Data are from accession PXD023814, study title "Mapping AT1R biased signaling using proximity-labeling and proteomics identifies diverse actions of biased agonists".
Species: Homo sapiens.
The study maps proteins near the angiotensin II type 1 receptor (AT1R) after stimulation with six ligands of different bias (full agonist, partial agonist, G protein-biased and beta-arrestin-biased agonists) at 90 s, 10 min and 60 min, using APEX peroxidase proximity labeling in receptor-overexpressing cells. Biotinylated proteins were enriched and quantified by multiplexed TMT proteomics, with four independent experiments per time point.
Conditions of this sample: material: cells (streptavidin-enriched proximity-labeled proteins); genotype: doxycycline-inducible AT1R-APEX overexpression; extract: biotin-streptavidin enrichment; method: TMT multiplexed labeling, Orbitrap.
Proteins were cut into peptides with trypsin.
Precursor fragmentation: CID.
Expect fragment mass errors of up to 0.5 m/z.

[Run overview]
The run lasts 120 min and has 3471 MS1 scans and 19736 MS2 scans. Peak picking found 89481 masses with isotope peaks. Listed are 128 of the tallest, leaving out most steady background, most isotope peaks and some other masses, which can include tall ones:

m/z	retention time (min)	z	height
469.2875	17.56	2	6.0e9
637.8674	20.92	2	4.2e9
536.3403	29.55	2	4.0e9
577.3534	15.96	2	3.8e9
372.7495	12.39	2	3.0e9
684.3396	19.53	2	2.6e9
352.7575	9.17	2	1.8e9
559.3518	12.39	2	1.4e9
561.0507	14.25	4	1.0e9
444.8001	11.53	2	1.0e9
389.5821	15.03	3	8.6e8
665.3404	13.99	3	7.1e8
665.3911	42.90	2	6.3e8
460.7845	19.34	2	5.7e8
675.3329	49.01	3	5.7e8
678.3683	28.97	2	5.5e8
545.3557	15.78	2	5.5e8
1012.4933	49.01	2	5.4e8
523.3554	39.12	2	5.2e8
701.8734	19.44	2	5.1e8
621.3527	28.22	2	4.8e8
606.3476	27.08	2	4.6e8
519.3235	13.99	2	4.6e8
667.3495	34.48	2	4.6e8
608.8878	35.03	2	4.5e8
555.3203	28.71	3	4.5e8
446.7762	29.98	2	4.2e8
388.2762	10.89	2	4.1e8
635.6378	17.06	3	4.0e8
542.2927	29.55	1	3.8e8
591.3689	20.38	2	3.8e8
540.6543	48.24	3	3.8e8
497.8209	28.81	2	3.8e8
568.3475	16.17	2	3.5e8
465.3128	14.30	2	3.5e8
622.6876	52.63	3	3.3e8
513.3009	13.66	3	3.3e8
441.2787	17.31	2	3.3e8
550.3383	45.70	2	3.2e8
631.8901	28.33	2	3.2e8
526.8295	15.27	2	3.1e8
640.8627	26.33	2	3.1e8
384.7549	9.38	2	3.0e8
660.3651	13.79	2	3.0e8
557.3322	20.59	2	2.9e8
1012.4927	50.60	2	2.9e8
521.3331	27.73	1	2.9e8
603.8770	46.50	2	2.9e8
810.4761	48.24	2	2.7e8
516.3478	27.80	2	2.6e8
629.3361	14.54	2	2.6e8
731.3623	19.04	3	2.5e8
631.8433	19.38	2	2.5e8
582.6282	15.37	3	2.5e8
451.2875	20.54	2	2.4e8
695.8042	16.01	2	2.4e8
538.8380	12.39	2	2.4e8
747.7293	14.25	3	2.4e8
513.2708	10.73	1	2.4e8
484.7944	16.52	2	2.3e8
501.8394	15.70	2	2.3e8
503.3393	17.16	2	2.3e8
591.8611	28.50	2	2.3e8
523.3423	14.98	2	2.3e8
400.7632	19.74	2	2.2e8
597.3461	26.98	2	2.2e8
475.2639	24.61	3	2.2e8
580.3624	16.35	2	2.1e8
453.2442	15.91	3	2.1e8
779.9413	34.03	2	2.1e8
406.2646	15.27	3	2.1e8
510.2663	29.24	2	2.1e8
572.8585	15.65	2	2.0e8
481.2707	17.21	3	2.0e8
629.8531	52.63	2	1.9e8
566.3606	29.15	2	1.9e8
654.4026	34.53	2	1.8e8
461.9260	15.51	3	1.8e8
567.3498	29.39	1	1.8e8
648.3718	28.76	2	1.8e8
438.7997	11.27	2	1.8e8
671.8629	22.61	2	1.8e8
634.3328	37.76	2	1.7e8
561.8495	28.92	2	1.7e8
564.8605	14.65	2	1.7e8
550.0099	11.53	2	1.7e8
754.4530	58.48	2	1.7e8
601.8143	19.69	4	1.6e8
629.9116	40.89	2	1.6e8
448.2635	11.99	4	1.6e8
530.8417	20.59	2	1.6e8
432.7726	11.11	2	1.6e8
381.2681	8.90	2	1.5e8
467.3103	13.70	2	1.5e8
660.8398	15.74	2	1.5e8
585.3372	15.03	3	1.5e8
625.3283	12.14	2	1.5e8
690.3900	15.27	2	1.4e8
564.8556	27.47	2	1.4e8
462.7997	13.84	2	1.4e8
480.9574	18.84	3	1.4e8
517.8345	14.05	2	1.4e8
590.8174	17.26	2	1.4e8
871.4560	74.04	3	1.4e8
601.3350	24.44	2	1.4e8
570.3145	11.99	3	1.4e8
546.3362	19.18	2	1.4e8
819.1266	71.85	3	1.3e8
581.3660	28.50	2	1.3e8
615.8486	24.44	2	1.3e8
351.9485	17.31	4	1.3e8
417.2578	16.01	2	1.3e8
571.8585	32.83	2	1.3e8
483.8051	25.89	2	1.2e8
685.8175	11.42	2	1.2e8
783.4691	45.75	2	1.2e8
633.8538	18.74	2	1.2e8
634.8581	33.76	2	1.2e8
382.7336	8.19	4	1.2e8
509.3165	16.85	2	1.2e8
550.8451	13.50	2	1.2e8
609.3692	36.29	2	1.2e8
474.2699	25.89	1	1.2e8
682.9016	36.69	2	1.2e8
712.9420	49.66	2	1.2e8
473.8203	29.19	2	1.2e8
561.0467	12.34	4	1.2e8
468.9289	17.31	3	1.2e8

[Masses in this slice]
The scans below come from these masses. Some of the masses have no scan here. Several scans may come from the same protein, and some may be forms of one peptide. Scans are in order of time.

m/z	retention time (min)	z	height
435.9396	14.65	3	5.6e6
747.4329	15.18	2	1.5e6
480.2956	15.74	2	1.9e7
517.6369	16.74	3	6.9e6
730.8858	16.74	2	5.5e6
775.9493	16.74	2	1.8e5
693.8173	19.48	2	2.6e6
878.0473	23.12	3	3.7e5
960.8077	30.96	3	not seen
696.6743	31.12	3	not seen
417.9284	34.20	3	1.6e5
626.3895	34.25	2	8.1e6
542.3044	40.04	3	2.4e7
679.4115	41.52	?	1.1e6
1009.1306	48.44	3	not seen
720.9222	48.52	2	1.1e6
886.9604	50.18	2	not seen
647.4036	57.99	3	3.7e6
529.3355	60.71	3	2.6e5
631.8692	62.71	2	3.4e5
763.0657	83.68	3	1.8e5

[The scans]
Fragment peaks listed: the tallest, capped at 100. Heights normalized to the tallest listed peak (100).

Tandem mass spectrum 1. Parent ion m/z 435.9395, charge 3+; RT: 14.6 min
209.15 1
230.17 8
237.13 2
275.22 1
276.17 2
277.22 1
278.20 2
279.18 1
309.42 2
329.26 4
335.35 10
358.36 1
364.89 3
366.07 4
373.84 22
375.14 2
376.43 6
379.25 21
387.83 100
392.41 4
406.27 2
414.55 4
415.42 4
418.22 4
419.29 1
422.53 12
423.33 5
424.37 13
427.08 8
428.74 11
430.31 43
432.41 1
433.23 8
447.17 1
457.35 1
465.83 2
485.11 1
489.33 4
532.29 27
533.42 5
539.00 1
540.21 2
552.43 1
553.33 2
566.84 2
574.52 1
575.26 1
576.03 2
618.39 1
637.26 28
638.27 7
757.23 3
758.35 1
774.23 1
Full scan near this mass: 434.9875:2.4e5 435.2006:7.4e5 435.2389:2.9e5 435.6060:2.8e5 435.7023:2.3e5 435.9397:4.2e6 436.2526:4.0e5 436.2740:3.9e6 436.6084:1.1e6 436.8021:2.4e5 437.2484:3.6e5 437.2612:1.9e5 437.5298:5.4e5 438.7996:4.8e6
Leading candidate: [+229.1629]-VPPNHVGK[+229.1629]
Conf.: 99%
Protein: Protein FAM98A (FAM98A, Q8NCA5)
Peak labels:
| m/z | ion |
|---|---|
| 329.26 | b1 |
| 335.35 | y4^2+ |
| 387.83 | b5^2+ |
| 392.41 | y5^2+ |
| 428.74 | b6-17^2+ or b6-18^2+ |
| 430.31 | precursor-18^3+ |
| 433.23 | y2 |
| 465.83 | b7^2+ |
| 489.33 | y7^2+ |
| 532.29 | y3 |
| 533.42 | y3 13C |
| 637.26 | b4 |
| 638.27 | b4 13C |

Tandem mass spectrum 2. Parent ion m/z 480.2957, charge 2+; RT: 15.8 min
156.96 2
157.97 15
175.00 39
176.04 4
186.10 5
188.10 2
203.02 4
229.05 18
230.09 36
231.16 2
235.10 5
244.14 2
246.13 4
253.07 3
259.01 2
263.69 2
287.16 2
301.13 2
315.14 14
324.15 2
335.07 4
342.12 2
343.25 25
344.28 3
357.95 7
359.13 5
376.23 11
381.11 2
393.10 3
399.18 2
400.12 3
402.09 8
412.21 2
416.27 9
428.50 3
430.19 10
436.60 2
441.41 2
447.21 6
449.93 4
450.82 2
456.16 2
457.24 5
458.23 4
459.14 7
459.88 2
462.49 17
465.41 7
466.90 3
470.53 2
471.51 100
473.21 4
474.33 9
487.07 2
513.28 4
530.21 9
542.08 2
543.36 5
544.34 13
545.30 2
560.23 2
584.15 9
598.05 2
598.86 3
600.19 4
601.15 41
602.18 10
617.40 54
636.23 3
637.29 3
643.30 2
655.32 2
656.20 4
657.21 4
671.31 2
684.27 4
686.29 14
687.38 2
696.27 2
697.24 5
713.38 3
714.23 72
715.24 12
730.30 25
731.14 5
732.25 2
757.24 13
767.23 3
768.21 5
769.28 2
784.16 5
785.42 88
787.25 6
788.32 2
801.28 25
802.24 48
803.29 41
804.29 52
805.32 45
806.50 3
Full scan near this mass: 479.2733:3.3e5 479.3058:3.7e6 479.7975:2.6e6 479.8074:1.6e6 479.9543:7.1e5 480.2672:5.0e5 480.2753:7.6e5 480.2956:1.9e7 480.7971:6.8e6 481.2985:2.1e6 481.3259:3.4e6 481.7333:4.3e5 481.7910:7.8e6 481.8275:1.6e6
Leading candidate: [+229.1629]-LSNGLAR
Conf.: 99%
Protein: Drebrin (DBN1, Q16643)
Peak labels:
| m/z | ion |
|---|---|
| 157.97 | y1-17 |
| 175.00 | y1 |
| 229.05 | y2-17 |
| 246.13 | y2 |
| 315.14 | a1 |
| 343.25 | b1 |
| 399.18 | y4-17 |
| 402.09 | a2 |
| 416.27 | y4 |
| 430.19 | b2 |
| 471.51 | precursor-18^2+ |
| 530.21 | y5 |
| 544.34 | b3 |
| 545.30 | b3 13C |
| 584.15 | b4-17 |
| 601.15 | b4 |
| 602.18 | b4 13C |
| 617.40 | y6 |
| 714.23 | b5 |
| 715.24 | b5 13C |
| 785.42 | b6 |

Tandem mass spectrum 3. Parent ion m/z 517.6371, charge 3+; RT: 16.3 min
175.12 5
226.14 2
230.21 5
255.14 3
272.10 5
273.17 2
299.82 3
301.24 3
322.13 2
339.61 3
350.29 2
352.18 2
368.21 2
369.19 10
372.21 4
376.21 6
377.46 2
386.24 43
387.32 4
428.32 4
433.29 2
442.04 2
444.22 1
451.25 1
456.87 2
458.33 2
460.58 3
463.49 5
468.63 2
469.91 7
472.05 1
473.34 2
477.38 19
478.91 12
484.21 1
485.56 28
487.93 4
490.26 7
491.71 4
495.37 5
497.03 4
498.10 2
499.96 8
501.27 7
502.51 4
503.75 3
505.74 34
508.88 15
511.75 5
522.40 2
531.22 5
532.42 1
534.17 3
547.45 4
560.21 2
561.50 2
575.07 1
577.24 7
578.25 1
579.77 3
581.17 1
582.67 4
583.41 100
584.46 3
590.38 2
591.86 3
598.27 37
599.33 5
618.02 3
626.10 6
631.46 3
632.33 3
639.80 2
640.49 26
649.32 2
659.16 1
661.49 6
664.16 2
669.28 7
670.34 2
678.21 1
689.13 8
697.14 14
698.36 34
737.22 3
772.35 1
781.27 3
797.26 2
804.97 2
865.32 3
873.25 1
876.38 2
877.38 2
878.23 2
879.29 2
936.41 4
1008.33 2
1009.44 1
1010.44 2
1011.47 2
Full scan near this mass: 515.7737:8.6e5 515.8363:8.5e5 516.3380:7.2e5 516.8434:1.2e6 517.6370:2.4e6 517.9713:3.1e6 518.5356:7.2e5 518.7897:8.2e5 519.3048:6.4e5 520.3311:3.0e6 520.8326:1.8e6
Leading candidate: [+229.1629]-AAIIAQRPDNPR
Conf.: 99%
Protein: Drebrin (DBN1, Q16643)
Peak labels:
| m/z | ion |
|---|---|
| 175.12 | y1 |
| 272.10 | y2 |
| 301.24 | b1 |
| 369.19 | y3-17 or y6-17^2+ |
| 372.21 | b2 |
| 386.24 | y3 |
| 387.32 | y3 13C |
| 477.38 | y8^2+ or b7^2+ |
| 485.56 | b3 |
| 501.27 | y4 |
| 583.41 | b9^2+ |
| 598.27 | y5 |
| 599.33 | y5 13C |
| 640.49 | b10^2+ |
| 669.28 | b5 |
| 670.34 | b5 13C |

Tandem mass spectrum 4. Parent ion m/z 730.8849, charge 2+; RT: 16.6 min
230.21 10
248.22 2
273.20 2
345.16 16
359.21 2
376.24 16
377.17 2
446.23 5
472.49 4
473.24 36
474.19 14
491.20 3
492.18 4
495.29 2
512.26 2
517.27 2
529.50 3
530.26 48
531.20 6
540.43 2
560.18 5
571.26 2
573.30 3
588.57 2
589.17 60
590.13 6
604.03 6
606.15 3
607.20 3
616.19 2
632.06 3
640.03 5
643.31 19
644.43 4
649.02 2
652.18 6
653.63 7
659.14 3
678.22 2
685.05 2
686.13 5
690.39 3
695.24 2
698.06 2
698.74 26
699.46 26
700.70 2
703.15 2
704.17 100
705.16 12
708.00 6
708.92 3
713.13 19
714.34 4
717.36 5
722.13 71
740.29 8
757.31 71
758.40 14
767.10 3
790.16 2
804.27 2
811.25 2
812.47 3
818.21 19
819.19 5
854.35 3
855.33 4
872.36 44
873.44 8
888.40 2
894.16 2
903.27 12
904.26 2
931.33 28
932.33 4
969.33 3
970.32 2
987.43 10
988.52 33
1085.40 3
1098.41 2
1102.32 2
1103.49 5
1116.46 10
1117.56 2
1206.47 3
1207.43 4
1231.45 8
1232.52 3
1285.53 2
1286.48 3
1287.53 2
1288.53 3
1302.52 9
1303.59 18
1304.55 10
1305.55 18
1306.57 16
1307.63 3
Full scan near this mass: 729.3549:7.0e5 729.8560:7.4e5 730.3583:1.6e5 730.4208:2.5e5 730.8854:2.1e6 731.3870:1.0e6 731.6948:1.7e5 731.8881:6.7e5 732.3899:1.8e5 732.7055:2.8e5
Leading candidate: [+229.1629]-DEDDNLGPK[+229.1629]
Conf.: 99%
Protein: Fibroblast growth factor receptor substrate 2 (FRS2, Q8WU20)
Peak labels:
| m/z | ion |
|---|---|
| 345.16 | b1 |
| 359.21 | y1-17 |
| 376.24 | y1 |
| 377.17 | y1 13C |
| 446.23 | a2 |
| 473.24 | y2 |
| 474.19 | b2 |
| 512.26 | y3-18 |
| 530.26 | y3 |
| 531.20 | y3 13C |
| 571.26 | b3-18 |
| 589.17 | b3 |
| 590.13 | b3 13C |
| 643.31 | y4 |
| 644.43 | y4 13C |
| 686.13 | b4-18 |
| 704.17 | b4 |
| 705.16 | b4 13C |
| 722.13 | precursor-18^2+ |
| 757.31 | y5 |
| 758.40 | y5 13C |
| 818.21 | b5 |
| 819.19 | b5 13C |
| 854.35 | y6-18 |
| 872.36 | y6 |
| 873.44 | y6 13C |
| 931.33 | b6 |
| 932.33 | b6 13C |
| 987.43 | y7 |
| 988.52 | b7 |
| 1085.40 | b8 |
| 1098.41 | y8-18 |
| 1116.46 | y8 |
| 1117.56 | y8 13C |

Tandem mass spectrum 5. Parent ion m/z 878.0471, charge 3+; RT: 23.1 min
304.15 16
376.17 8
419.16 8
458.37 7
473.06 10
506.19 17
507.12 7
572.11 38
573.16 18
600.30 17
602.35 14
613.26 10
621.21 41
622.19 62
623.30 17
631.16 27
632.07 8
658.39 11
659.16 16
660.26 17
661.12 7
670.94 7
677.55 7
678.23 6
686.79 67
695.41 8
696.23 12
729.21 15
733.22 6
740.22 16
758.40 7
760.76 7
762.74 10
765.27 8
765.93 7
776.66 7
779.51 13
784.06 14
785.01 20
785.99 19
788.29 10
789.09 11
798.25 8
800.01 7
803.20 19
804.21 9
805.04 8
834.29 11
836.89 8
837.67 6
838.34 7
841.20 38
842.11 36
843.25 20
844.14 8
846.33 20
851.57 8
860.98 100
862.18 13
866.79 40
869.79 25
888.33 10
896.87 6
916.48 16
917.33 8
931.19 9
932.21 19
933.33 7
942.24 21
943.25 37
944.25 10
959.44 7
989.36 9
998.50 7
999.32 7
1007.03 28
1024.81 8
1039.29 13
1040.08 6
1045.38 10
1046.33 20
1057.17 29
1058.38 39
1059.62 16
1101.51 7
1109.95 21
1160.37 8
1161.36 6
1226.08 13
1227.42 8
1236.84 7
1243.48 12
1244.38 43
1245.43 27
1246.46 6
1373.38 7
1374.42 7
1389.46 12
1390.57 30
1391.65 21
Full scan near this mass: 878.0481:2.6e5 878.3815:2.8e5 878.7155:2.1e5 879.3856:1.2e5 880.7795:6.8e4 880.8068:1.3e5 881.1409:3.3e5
Leading candidate: [+229.1629]-DQVSGSGANNTEWDTGYDSDER
Conf.: 99%
Protein: Fibroblast growth factor receptor substrate 2 (FRS2, Q8WU20)
Peak labels:
| m/z | ion |
|---|---|
| 304.15 | y2 |
| 419.16 | y3 |
| 473.06 | b2 |
| 506.19 | y4 |
| 507.12 | y4 13C |
| 572.11 | b3 |
| 573.16 | b3 13C |
| 621.21 | y5 |
| 622.19 | y10^2+ or b11-18^2+ |
| 631.16 | b11^2+ or a4 |
| 659.16 | b4 |
| 686.79 | y11^2+ |
| 695.41 | b12^2+ |
| 784.06 | y6 |
| 788.29 | b13^2+ |
| 803.20 | b6 |
| 804.21 | b6 13C |
| 836.89 | b14-18^2+ |
| 841.20 | y7 |
| 851.57 | y14^2+ |
| 931.19 | b8 |
| 942.24 | y8 |
| 1039.29 | y9-18 |
| 1045.38 | b9 |
| 1057.17 | y9 |
| 1243.48 | y10 |
| 1389.46 | b12 |

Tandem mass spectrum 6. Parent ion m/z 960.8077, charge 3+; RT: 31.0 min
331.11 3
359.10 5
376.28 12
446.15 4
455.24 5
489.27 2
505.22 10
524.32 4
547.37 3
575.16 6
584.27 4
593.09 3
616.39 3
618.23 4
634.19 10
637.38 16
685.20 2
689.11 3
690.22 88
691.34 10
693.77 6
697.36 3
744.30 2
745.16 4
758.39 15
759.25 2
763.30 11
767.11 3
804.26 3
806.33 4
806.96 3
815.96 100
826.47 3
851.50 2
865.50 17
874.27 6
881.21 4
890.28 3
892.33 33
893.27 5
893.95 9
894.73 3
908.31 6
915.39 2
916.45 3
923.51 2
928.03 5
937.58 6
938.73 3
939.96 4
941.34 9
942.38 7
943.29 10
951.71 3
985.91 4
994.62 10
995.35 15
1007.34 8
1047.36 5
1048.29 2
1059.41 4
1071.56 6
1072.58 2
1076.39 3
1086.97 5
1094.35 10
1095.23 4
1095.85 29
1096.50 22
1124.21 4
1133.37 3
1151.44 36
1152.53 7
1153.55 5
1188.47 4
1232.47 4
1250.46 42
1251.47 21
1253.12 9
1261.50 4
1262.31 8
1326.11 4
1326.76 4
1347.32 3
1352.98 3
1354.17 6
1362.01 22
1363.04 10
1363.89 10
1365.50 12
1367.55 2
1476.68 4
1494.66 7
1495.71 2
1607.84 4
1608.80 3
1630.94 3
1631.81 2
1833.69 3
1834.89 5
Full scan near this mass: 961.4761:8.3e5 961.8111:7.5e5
Leading candidate: [+229.1629]-ESEDK[+229.1629]PEIEDVGSDEEEEK[+229.1629]
Conf.: 99%
Protein: Heat shock protein HSP 90-alpha (HSP90AA1, P07900)
Peak labels:
| m/z | ion |
|---|---|
| 331.11 | a1 |
| 359.10 | b1 |
| 376.28 | y1 |
| 446.15 | b2 |
| 505.22 | y2 |
| 575.16 | b3 |
| 634.19 | y3 |
| 637.38 | b7^2+ |
| 690.22 | b4 |
| 691.34 | b4 13C |
| 693.77 | b8^2+ |
| 758.39 | b9^2+ |
| 763.30 | y4 |
| 804.26 | y12^2+ |
| 815.96 | b10^2+ |
| 865.50 | b11^2+ |
| 892.33 | y5 |
| 893.27 | y5 13C |
| 893.95 | b12^2+ |
| 937.58 | b13^2+ |
| 995.35 | b14^2+ |
| 1007.34 | y6 |
| 1059.41 | b15^2+ |
| 1076.39 | y7-18 |
| 1094.35 | y7 |
| 1095.23 | y7 13C |
| 1095.85 | y15^2+ |
| 1133.37 | y8-18 |
| 1151.44 | y8 |
| 1152.53 | y8 13C |
| 1188.47 | b17^2+ |
| 1232.47 | y9-18 |
| 1250.46 | y9 |
| 1251.47 | y9 13C |
| 1253.12 | b18^2+ |
| 1261.50 | y18^2+ |
| 1365.50 | y10 |
| 1494.66 | y11 |
| 1495.71 | y11 13C |
| 1833.69 | y14 |

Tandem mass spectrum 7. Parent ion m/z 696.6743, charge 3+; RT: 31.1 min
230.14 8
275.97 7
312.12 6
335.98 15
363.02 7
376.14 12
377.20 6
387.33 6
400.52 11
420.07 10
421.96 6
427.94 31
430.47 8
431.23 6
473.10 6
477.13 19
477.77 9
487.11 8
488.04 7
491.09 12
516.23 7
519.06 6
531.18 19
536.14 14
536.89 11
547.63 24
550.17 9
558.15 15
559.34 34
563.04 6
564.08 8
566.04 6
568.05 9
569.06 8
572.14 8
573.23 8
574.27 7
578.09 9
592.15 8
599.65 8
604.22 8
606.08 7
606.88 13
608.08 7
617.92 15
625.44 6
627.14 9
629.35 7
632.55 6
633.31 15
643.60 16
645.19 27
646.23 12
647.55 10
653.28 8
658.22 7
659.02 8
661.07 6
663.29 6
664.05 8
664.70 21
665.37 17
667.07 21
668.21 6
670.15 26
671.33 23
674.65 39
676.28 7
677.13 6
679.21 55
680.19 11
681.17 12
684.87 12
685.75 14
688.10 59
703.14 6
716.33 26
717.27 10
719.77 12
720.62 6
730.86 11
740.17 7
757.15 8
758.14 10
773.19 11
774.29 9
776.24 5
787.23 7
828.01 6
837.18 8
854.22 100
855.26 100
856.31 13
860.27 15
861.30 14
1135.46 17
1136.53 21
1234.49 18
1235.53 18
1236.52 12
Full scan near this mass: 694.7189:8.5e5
Leading candidate: [+229.1629]-VASASAGSC[+57.0215]DVPSPFNHR
Conf.: 99%
Protein: Drebrin (DBN1, Q16643)
Peak labels:
| m/z | ion |
|---|---|
| 312.12 | y2 |
| 427.94 | y7^2+ |
| 477.13 | y8^2+ |
| 487.11 | b3 |
| 558.15 | b4 |
| 559.34 | b10-18^2+ |
| 568.05 | b10^2+ |
| 573.23 | y4 |
| 617.92 | b11^2+ |
| 645.19 | b5 |
| 646.23 | b5 13C |
| 658.22 | y11^2+ |
| 670.15 | y5 |
| 716.33 | b6 |
| 717.27 | b6 13C |
| 740.17 | y6-17 |
| 758.14 | b14^2+ |
| 773.19 | b7 |
| 854.22 | y7 |
| 860.27 | b8 |
| 1135.46 | b10 |
| 1234.49 | b11 |

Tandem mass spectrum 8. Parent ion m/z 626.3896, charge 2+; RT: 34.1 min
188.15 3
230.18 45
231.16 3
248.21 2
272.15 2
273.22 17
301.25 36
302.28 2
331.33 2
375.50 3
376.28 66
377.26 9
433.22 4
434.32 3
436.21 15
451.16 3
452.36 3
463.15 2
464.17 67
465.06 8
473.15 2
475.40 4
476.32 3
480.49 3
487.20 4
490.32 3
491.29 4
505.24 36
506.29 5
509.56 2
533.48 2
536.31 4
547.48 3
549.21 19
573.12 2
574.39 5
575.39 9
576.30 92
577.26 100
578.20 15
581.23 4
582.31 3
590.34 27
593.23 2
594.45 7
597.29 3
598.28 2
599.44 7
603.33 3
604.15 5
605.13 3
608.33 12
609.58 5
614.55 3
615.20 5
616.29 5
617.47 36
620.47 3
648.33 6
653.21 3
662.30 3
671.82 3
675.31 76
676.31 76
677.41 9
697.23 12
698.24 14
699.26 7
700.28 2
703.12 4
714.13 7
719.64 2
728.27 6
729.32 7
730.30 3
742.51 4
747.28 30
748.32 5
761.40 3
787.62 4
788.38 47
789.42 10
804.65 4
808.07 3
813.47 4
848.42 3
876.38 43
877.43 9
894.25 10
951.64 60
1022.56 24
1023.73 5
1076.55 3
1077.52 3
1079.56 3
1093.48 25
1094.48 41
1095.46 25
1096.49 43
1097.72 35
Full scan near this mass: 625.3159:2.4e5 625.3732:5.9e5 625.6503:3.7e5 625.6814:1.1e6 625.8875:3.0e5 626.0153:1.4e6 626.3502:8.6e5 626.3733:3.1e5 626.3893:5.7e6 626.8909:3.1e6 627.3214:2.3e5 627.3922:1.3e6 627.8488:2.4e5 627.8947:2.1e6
Leading candidate: [+229.1629]-AYLVAEK[+229.1629]
Conf.: 99%
Protein: Heat shock protein HSP 90-alpha (HSP90AA1, P07900) (or a close relative)
Peak labels:
| m/z | ion |
|---|---|
| 273.22 | a1 |
| 301.25 | b1 |
| 376.28 | y1 |
| 377.26 | y1 13C |
| 436.21 | a2 |
| 464.17 | b2 |
| 465.06 | b2 13C |
| 487.20 | y2-18 |
| 505.24 | y2 |
| 506.29 | y2 13C |
| 549.21 | a3 |
| 576.30 | y3 |
| 577.26 | b3 |
| 578.20 | b3 13C |
| 617.47 | precursor-18^2+ |
| 648.33 | a4 |
| 675.31 | y4 |
| 676.31 | b4 |
| 677.41 | b4 13C |
| 729.32 | b5-18 |
| 730.30 | b5-18 13C |
| 747.28 | b5 |
| 748.32 | b5 13C |
| 788.38 | y5 |
| 789.42 | y5 13C |
| 848.42 | a6 |
| 876.38 | b6 |
| 877.43 | b6 13C |
| 951.64 | y6 |

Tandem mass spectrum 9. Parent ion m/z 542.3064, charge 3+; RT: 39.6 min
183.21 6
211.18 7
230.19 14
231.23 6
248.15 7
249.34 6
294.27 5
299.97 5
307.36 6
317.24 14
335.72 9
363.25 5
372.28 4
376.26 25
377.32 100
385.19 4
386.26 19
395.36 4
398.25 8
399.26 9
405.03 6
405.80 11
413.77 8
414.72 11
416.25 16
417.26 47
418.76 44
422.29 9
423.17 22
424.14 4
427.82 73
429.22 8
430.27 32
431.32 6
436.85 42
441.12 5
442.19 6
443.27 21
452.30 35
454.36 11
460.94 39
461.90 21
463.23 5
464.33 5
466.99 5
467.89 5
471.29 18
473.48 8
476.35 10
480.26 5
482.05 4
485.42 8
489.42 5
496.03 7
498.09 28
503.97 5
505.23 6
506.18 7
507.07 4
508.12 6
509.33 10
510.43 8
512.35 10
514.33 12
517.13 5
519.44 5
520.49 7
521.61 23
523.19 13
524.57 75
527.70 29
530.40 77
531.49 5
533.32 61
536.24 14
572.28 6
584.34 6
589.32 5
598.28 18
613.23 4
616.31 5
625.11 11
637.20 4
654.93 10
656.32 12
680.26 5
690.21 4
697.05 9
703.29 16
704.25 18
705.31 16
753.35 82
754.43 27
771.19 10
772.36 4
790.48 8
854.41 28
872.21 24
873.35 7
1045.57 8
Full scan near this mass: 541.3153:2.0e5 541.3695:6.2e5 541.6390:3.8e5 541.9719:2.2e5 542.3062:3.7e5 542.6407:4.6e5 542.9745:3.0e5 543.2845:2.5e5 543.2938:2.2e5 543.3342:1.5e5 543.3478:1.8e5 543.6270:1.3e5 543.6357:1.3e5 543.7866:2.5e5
Leading candidate: [+229.1629]-MHDGTTPLILAAR
Conf.: 99%
Protein: Neurogenic locus notch homolog protein 1 (NOTCH1, P46531)
Peak labels:
| m/z | ion |
|---|---|
| 317.24 | y3 |
| 335.72 | b4^2+ |
| 377.32 | y7^2+ |
| 386.26 | b5^2+ |
| 422.29 | y12^3+ |
| 427.82 | y8^2+ |
| 430.27 | y4 |
| 431.32 | y4 13C |
| 436.85 | b6^2+ |
| 476.35 | b7-18^2+ |
| 498.09 | b2 |
| 536.24 | precursor-18^3+ |
| 598.28 | b9^2+ |
| 613.23 | b3 |
| 654.93 | b10^2+ |
| 656.32 | y6 |
| 690.21 | b11^2+ |
| 753.35 | y7 |
| 754.43 | y7 13C |
| 771.19 | b5 |
| 772.36 | b5 13C |
| 854.41 | y8 |
| 872.21 | b6 |
| 873.35 | b6 13C |

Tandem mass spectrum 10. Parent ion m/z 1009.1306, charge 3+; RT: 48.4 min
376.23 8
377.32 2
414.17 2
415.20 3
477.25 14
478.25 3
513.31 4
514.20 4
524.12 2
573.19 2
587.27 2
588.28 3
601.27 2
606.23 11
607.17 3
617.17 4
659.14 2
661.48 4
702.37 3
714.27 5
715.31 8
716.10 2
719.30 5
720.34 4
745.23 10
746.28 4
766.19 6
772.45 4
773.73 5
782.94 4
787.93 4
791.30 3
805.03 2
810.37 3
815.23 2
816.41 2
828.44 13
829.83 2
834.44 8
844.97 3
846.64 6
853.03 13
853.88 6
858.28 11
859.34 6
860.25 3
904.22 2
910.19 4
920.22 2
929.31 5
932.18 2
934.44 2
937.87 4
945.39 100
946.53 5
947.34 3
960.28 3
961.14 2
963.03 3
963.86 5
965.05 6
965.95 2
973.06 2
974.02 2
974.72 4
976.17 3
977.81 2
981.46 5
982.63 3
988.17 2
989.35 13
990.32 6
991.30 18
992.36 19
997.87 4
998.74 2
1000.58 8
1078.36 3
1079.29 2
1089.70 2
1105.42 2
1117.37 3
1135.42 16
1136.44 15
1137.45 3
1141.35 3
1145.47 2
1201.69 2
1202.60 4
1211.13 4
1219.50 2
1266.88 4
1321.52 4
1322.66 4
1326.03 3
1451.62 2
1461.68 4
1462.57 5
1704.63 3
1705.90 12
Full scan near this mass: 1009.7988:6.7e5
Leading candidate: [+229.1629]-NASDGALMDDNQNEWGDEDLETK[+229.1629]
Conf.: 99%
Protein: Neurogenic locus notch homolog protein 1 (NOTCH1, P46531)
Peak labels:
| m/z | ion |
|---|---|
| 376.23 | y1 |
| 377.32 | y1 13C |
| 415.20 | b2 |
| 477.25 | y2 |
| 478.25 | y2 13C |
| 588.28 | y3-18 |
| 606.23 | y3 |
| 607.17 | y3 13C |
| 617.17 | b4 |
| 719.30 | y4 |
| 745.23 | b6 |
| 746.28 | b6 13C |
| 782.94 | y11^2+ |
| 834.44 | y5 |
| 853.03 | b14^2+ |
| 858.28 | b7 |
| 859.34 | b7 13C |
| 945.39 | y6-18 |
| 946.53 | y6-18 13C |
| 989.35 | b8 |
| 990.32 | b8 13C |
| 1078.36 | y7 |
| 1079.29 | y7 13C |
| 1135.42 | y8 |
| 1219.50 | b10 |
| 1321.52 | y9 |
| 1461.68 | b12 |
| 1704.63 | b14 |

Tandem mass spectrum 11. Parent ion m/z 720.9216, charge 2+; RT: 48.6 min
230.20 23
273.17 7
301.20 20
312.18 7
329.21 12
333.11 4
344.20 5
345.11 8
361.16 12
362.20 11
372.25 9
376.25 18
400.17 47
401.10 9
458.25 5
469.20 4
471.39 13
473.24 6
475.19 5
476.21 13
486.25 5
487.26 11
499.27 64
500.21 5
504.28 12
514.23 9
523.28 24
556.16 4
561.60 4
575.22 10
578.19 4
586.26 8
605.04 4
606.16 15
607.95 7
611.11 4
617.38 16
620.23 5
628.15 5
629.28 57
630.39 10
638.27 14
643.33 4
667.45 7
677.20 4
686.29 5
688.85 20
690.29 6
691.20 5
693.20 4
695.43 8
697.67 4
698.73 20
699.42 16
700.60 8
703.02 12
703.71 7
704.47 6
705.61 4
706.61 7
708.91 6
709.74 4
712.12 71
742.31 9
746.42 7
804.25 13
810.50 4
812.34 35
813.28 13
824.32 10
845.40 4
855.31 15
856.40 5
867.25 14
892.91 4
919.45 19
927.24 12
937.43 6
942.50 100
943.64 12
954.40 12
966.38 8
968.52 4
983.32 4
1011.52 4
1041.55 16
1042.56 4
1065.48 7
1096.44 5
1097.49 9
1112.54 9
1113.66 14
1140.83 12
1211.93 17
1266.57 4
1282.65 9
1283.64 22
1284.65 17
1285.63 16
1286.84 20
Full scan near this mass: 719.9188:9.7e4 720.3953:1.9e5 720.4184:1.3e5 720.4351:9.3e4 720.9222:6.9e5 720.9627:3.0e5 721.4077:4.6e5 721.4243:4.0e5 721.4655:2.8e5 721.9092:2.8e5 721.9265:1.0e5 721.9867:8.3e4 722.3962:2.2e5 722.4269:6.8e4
Leading candidate: [+229.1629]-NGIDILVGTPGR
Conf.: 99%
Protein: Nucleolar RNA helicase 2 (DDX21, Q9NR30) (or a close relative)
Peak labels:
| m/z | ion |
|---|---|
| 312.18 | y3-17 |
| 329.21 | y3 |
| 344.20 | b1 |
| 469.20 | y5-18 |
| 486.25 | a3 |
| 487.26 | y5 |
| 514.23 | b3 |
| 586.26 | y6 |
| 611.11 | b4-18 |
| 629.28 | b4 |
| 630.39 | b4 13C |
| 699.42 | y7 |
| 700.60 | y7 13C |
| 712.12 | precursor-18^2+ |
| 742.31 | b5 |
| 812.34 | y8 |
| 813.28 | y8 13C |
| 855.31 | b6 |
| 856.40 | b6 13C |
| 927.24 | y9 |
| 937.43 | b7-17 |
| 954.40 | b7 |
| 1011.52 | b8 |
| 1097.49 | y11 |
| 1112.54 | b9 |
| 1266.57 | b11 |

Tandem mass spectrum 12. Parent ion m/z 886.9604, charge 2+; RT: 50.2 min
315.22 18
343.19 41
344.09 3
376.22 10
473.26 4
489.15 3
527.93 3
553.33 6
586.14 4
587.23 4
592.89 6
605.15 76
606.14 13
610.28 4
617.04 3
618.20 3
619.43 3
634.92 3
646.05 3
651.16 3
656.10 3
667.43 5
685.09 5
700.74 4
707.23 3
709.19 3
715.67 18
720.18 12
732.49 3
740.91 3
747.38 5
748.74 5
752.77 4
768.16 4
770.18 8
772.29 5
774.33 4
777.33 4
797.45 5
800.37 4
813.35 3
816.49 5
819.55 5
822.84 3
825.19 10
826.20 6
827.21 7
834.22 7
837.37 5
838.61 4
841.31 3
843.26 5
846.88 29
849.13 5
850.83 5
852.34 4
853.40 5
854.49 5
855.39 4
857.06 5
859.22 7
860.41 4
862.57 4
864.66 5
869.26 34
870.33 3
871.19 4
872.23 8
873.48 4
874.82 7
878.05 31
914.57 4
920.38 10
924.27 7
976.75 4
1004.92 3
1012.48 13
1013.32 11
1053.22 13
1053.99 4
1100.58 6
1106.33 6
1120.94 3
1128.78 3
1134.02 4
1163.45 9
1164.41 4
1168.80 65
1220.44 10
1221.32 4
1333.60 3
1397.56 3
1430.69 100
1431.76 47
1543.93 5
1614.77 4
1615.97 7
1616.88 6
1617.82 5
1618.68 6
Leading candidate: [+229.1629]-LPLGGWAEDGQSASR
Conf.: 99%
Protein: Autophagy-related protein 9A (ATG9A, Q7Z3C6)
Peak labels:
| m/z | ion |
|---|---|
| 315.22 | a1 |
| 343.19 | b1 |
| 553.33 | b3 |
| 587.23 | y6-18 |
| 605.15 | y6 |
| 606.14 | y6 13C |
| 610.28 | b4 |
| 715.67 | y14^2+ |
| 720.18 | y7 |
| 853.40 | b6 |
| 878.05 | precursor-18^2+ |
| 920.38 | y9 |
| 1053.22 | b8 |
| 1106.33 | y10 |
| 1163.45 | y11 |
| 1164.41 | y11 13C |
| 1168.80 | b9 |
| 1220.44 | y12 |
| 1221.32 | y12 13C |
| 1333.60 | y13 |
| 1430.69 | y14 |
| 1431.76 | y14 13C |

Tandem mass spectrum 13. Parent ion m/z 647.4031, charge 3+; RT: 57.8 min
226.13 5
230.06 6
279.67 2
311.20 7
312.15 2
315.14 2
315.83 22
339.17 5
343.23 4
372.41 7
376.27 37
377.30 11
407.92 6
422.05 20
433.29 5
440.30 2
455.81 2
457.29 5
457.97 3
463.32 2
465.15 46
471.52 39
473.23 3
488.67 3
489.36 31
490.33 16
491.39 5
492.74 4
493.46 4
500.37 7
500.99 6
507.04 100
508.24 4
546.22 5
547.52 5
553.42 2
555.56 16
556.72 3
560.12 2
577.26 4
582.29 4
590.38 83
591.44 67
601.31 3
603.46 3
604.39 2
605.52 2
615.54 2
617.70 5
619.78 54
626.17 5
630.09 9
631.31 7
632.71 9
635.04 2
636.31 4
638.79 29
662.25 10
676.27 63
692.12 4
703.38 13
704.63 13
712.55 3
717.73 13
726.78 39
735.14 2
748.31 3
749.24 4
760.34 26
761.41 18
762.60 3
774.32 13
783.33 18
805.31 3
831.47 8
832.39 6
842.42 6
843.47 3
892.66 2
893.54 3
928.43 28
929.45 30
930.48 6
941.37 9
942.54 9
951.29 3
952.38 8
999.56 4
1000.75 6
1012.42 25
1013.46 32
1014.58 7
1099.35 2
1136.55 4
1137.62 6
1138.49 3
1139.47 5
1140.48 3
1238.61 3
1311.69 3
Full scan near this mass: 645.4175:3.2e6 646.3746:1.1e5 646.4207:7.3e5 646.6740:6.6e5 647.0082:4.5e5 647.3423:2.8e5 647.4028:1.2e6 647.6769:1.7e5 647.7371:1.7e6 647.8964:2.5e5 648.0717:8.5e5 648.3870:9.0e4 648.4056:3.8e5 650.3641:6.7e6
Leading candidate: [+229.1629]-REDLVVAPAGITLK[+229.1629]
Conf.: 99%
Protein: Inosine-5'-monophosphate dehydrogenase 2 (IMPDH2, P12268)
Peak labels:
| m/z | ion |
|---|---|
| 315.83 | b3^2+ |
| 376.27 | y1 |
| 377.30 | y1 13C |
| 422.05 | b5^2+ |
| 465.15 | y7^2+ |
| 471.52 | b6^2+ |
| 489.36 | y2 |
| 500.37 | y8^2+ |
| 507.04 | b7^2+ |
| 555.56 | b8^2+ |
| 590.38 | y3 |
| 619.78 | b10^2+ |
| 630.09 | b3 |
| 676.27 | b11^2+ |
| 703.38 | y4 |
| 704.63 | y12-18^2+ |
| 717.73 | b12-18^2+ or b12-17^2+ |
| 726.78 | b12^2+ |
| 760.34 | y5 |
| 774.32 | b13-17^2+ or b13-18^2+ |
| 783.33 | b13^2+ |
| 831.47 | y6 |
| 842.42 | b5 |
| 843.47 | b5 13C |
| 928.43 | y7 |
| 941.37 | b6 |
| 999.56 | y8 |
| 1012.42 | b7 |

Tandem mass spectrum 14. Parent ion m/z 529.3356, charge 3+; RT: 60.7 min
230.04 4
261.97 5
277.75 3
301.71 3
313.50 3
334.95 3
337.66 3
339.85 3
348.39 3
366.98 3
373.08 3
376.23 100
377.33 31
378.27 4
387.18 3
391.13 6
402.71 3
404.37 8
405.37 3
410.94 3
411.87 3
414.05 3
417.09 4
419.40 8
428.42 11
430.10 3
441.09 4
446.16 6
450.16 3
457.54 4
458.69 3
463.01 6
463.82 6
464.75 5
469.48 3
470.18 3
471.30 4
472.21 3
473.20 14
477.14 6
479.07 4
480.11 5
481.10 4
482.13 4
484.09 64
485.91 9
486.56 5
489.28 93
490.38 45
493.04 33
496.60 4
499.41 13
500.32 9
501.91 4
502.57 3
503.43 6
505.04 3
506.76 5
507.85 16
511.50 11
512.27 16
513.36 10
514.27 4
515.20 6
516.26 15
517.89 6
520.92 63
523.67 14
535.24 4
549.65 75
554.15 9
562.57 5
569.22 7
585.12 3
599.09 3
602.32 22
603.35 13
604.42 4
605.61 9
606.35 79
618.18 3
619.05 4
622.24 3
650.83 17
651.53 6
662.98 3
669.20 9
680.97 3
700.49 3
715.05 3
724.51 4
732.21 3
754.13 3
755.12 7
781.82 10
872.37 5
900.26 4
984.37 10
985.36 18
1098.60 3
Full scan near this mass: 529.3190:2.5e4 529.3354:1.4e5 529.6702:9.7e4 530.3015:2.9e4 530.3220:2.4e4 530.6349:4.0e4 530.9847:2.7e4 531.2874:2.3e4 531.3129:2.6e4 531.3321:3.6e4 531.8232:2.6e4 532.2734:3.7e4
Leading candidate: [+229.1629]-IGVPSATEIIK[+229.1629]
Conf.: 50%
Alternatives: anything else, probability 50%
Protein: Nucleolar RNA helicase 2 (DDX21, Q9NR30), if the peptide is right
Peak labels:
| m/z | ion |
|---|---|
| 376.23 | y1 |
| 377.33 | y1 13C |
| 419.40 | b7-18^2+ |
| 428.42 | b7^2+ |
| 484.09 | b8-18^2+ |
| 489.28 | y2 |
| 493.04 | b8^2+ |
| 499.41 | b3 |
| 523.67 | precursor-18^3+ |
| 549.65 | b9^2+ |
| 602.32 | y3 |
| 606.35 | b10^2+ |
| 984.37 | b8 |

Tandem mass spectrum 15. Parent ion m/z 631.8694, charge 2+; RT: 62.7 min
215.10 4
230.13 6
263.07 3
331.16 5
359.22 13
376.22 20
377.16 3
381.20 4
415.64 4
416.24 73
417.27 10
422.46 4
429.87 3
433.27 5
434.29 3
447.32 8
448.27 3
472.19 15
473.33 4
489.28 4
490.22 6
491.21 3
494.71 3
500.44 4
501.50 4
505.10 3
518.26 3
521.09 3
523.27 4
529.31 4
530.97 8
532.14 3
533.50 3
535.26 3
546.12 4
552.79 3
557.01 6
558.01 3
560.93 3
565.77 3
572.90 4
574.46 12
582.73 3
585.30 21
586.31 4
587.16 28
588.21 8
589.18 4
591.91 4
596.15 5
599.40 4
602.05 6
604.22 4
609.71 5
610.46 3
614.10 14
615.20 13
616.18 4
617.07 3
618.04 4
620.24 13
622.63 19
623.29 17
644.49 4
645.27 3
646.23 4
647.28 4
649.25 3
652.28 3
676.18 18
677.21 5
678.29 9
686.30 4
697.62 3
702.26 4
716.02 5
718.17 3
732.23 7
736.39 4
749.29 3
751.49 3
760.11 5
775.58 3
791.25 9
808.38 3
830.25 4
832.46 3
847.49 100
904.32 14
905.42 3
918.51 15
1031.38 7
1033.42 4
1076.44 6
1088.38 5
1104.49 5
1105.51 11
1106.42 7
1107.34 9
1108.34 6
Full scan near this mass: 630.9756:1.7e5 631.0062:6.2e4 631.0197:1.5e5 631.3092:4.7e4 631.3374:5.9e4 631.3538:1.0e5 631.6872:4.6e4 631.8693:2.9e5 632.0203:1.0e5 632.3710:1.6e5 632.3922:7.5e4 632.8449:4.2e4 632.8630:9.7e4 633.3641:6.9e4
Leading candidate: [+229.1629]-ELLFDAIGR
Conf.: 99%
Protein: DEP domain-containing protein 7 (DEPDC7, Q96QD5)
Peak labels:
| m/z | ion |
|---|---|
| 331.16 | a1 |
| 359.22 | b1 |
| 416.24 | y4 |
| 417.27 | y4 13C |
| 472.19 | b2 |
| 473.33 | b2 13C |
| 585.30 | b3 |
| 586.31 | b3 13C |
| 622.63 | precursor-18^2+ |
| 678.29 | y6 |
| 732.23 | b4 |
| 791.25 | y7 |
| 847.49 | b5 |
| 904.32 | y8 |
| 905.42 | y8 13C |
| 918.51 | b6 |
| 1031.38 | b7 |

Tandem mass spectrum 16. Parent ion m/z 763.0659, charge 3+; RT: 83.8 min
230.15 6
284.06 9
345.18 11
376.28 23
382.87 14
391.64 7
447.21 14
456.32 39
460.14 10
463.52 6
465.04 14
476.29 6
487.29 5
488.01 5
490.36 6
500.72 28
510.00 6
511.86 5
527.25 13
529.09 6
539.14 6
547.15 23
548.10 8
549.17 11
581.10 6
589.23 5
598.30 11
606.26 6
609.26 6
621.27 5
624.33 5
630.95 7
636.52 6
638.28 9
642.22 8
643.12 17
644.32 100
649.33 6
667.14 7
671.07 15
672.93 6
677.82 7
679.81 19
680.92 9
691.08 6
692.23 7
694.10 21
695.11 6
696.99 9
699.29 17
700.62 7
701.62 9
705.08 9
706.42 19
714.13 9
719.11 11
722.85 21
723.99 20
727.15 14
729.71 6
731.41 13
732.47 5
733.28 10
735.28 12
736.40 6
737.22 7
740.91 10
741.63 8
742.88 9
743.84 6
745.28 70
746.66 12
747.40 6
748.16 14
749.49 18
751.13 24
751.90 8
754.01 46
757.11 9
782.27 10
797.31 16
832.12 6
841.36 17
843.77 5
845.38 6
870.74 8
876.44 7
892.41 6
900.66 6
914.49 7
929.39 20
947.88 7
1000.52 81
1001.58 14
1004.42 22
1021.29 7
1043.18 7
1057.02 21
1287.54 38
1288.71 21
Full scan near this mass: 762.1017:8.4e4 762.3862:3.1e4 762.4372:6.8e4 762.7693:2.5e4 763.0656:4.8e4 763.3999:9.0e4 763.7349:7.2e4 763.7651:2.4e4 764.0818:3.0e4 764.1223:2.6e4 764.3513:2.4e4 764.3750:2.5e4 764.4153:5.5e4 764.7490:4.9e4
Leading candidate: [+229.1629]-LLAATTEAPGEYFFSDGIR
Conf.: 99%
Protein: Inosine-5'-monophosphate dehydrogenase 2 (IMPDH2, P12268)
Peak labels:
| m/z | ion |
|---|---|
| 345.18 | y3 |
| 456.32 | b2 |
| 460.14 | y4 |
| 527.25 | b3 |
| 547.15 | y5 |
| 548.10 | y5 13C |
| 549.17 | b9^2+ |
| 598.30 | b4 |
| 642.22 | b11^2+ |
| 644.32 | y11^2+ |
| 679.81 | y12^2+ |
| 699.29 | b5 |
| 735.28 | y13-18^2+ |
| 757.11 | precursor-18^3+ |
| 797.31 | b13^2+ |
| 841.36 | y7 |
| 845.38 | y15^2+ |
| 914.49 | b15^2+ |
| 929.39 | b7 |
| 1000.52 | b8 or b17^2+ |
| 1004.42 | y8 |
| 1057.02 | b18^2+ |
| 1287.54 | y11 |
| 1288.71 | y11 13C |

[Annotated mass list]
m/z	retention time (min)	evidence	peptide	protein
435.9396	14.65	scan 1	[+229.1629]-VPPNHVGK[+229.1629]	FAM98A
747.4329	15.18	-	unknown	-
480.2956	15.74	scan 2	[+229.1629]-LSNGLAR	DBN1
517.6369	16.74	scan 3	[+229.1629]-AAIIAQRPDNPR	DBN1
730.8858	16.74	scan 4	[+229.1629]-DEDDNLGPK[+229.1629]	FRS2
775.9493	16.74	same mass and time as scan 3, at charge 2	[+229.1629]-AAIIAQRPDNPR	DBN1
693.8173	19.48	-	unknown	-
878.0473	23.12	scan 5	[+229.1629]-DQVSGSGANNTEWDTGYDSDER	FRS2
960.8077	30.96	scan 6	[+229.1629]-ESEDK[+229.1629]PEIEDVGSDEEEEK[+229.1629]	HSP90AA1
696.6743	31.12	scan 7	[+229.1629]-VASASAGSC[+57.0215]DVPSPFNHR	DBN1
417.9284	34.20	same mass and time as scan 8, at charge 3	[+229.1629]-AYLVAEK[+229.1629]	HSP90AA1 (or a close relative)
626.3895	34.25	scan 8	[+229.1629]-AYLVAEK[+229.1629]	HSP90AA1 (or a close relative)
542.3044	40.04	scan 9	[+229.1629]-MHDGTTPLILAAR	NOTCH1
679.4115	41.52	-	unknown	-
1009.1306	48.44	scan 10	[+229.1629]-NASDGALMDDNQNEWGDEDLETK[+229.1629]	NOTCH1
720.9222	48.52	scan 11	[+229.1629]-NGIDILVGTPGR	DDX21 (or a close relative)
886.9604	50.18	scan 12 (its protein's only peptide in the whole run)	[+229.1629]-LPLGGWAEDGQSASR	ATG9A (rests on one peptide)
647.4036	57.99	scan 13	[+229.1629]-REDLVVAPAGITLK[+229.1629]	IMPDH2
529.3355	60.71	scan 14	[+229.1629]-IGVPSATEIIK[+229.1629] (only a guess)	DDX21, if the peptide is right
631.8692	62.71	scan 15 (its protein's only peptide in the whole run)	[+229.1629]-ELLFDAIGR	DEPDC7 (rests on one peptide)
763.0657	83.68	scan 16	[+229.1629]-LLAATTEAPGEYFFSDGIR	IMPDH2

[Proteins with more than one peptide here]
- Scans 2, 3 and 7: 3 peptides of Drebrin (DBN1, Q16643). These scans cover residues 133-139, 280-291 and 300-317 of its 649 residues.
- Scans 4 and 5: 2 peptides of Fibroblast growth factor receptor substrate 2 (FRS2, Q8WU20). These scans cover residues 274-295 and 367-375 of its 508 residues.
- Scans 6 and 8: 2 peptides of Heat shock protein HSP 90-alpha (HSP90AA1, P07900). These scans cover residues 141-147 and 251-269 of its 732 residues. 1 of the peptides could also come from a close relative.
- Scans 9 and 10: 2 peptides of Neurogenic locus notch homolog protein 1 (NOTCH1, P46531). These scans cover residues 1799-1821 and 1992-2004 of its 2555 residues.
- Scans 13 and 16: 2 peptides of Inosine-5'-monophosphate dehydrogenase 2 (IMPDH2, P12268). These scans cover residues 182-195 and 389-407 of its 514 residues.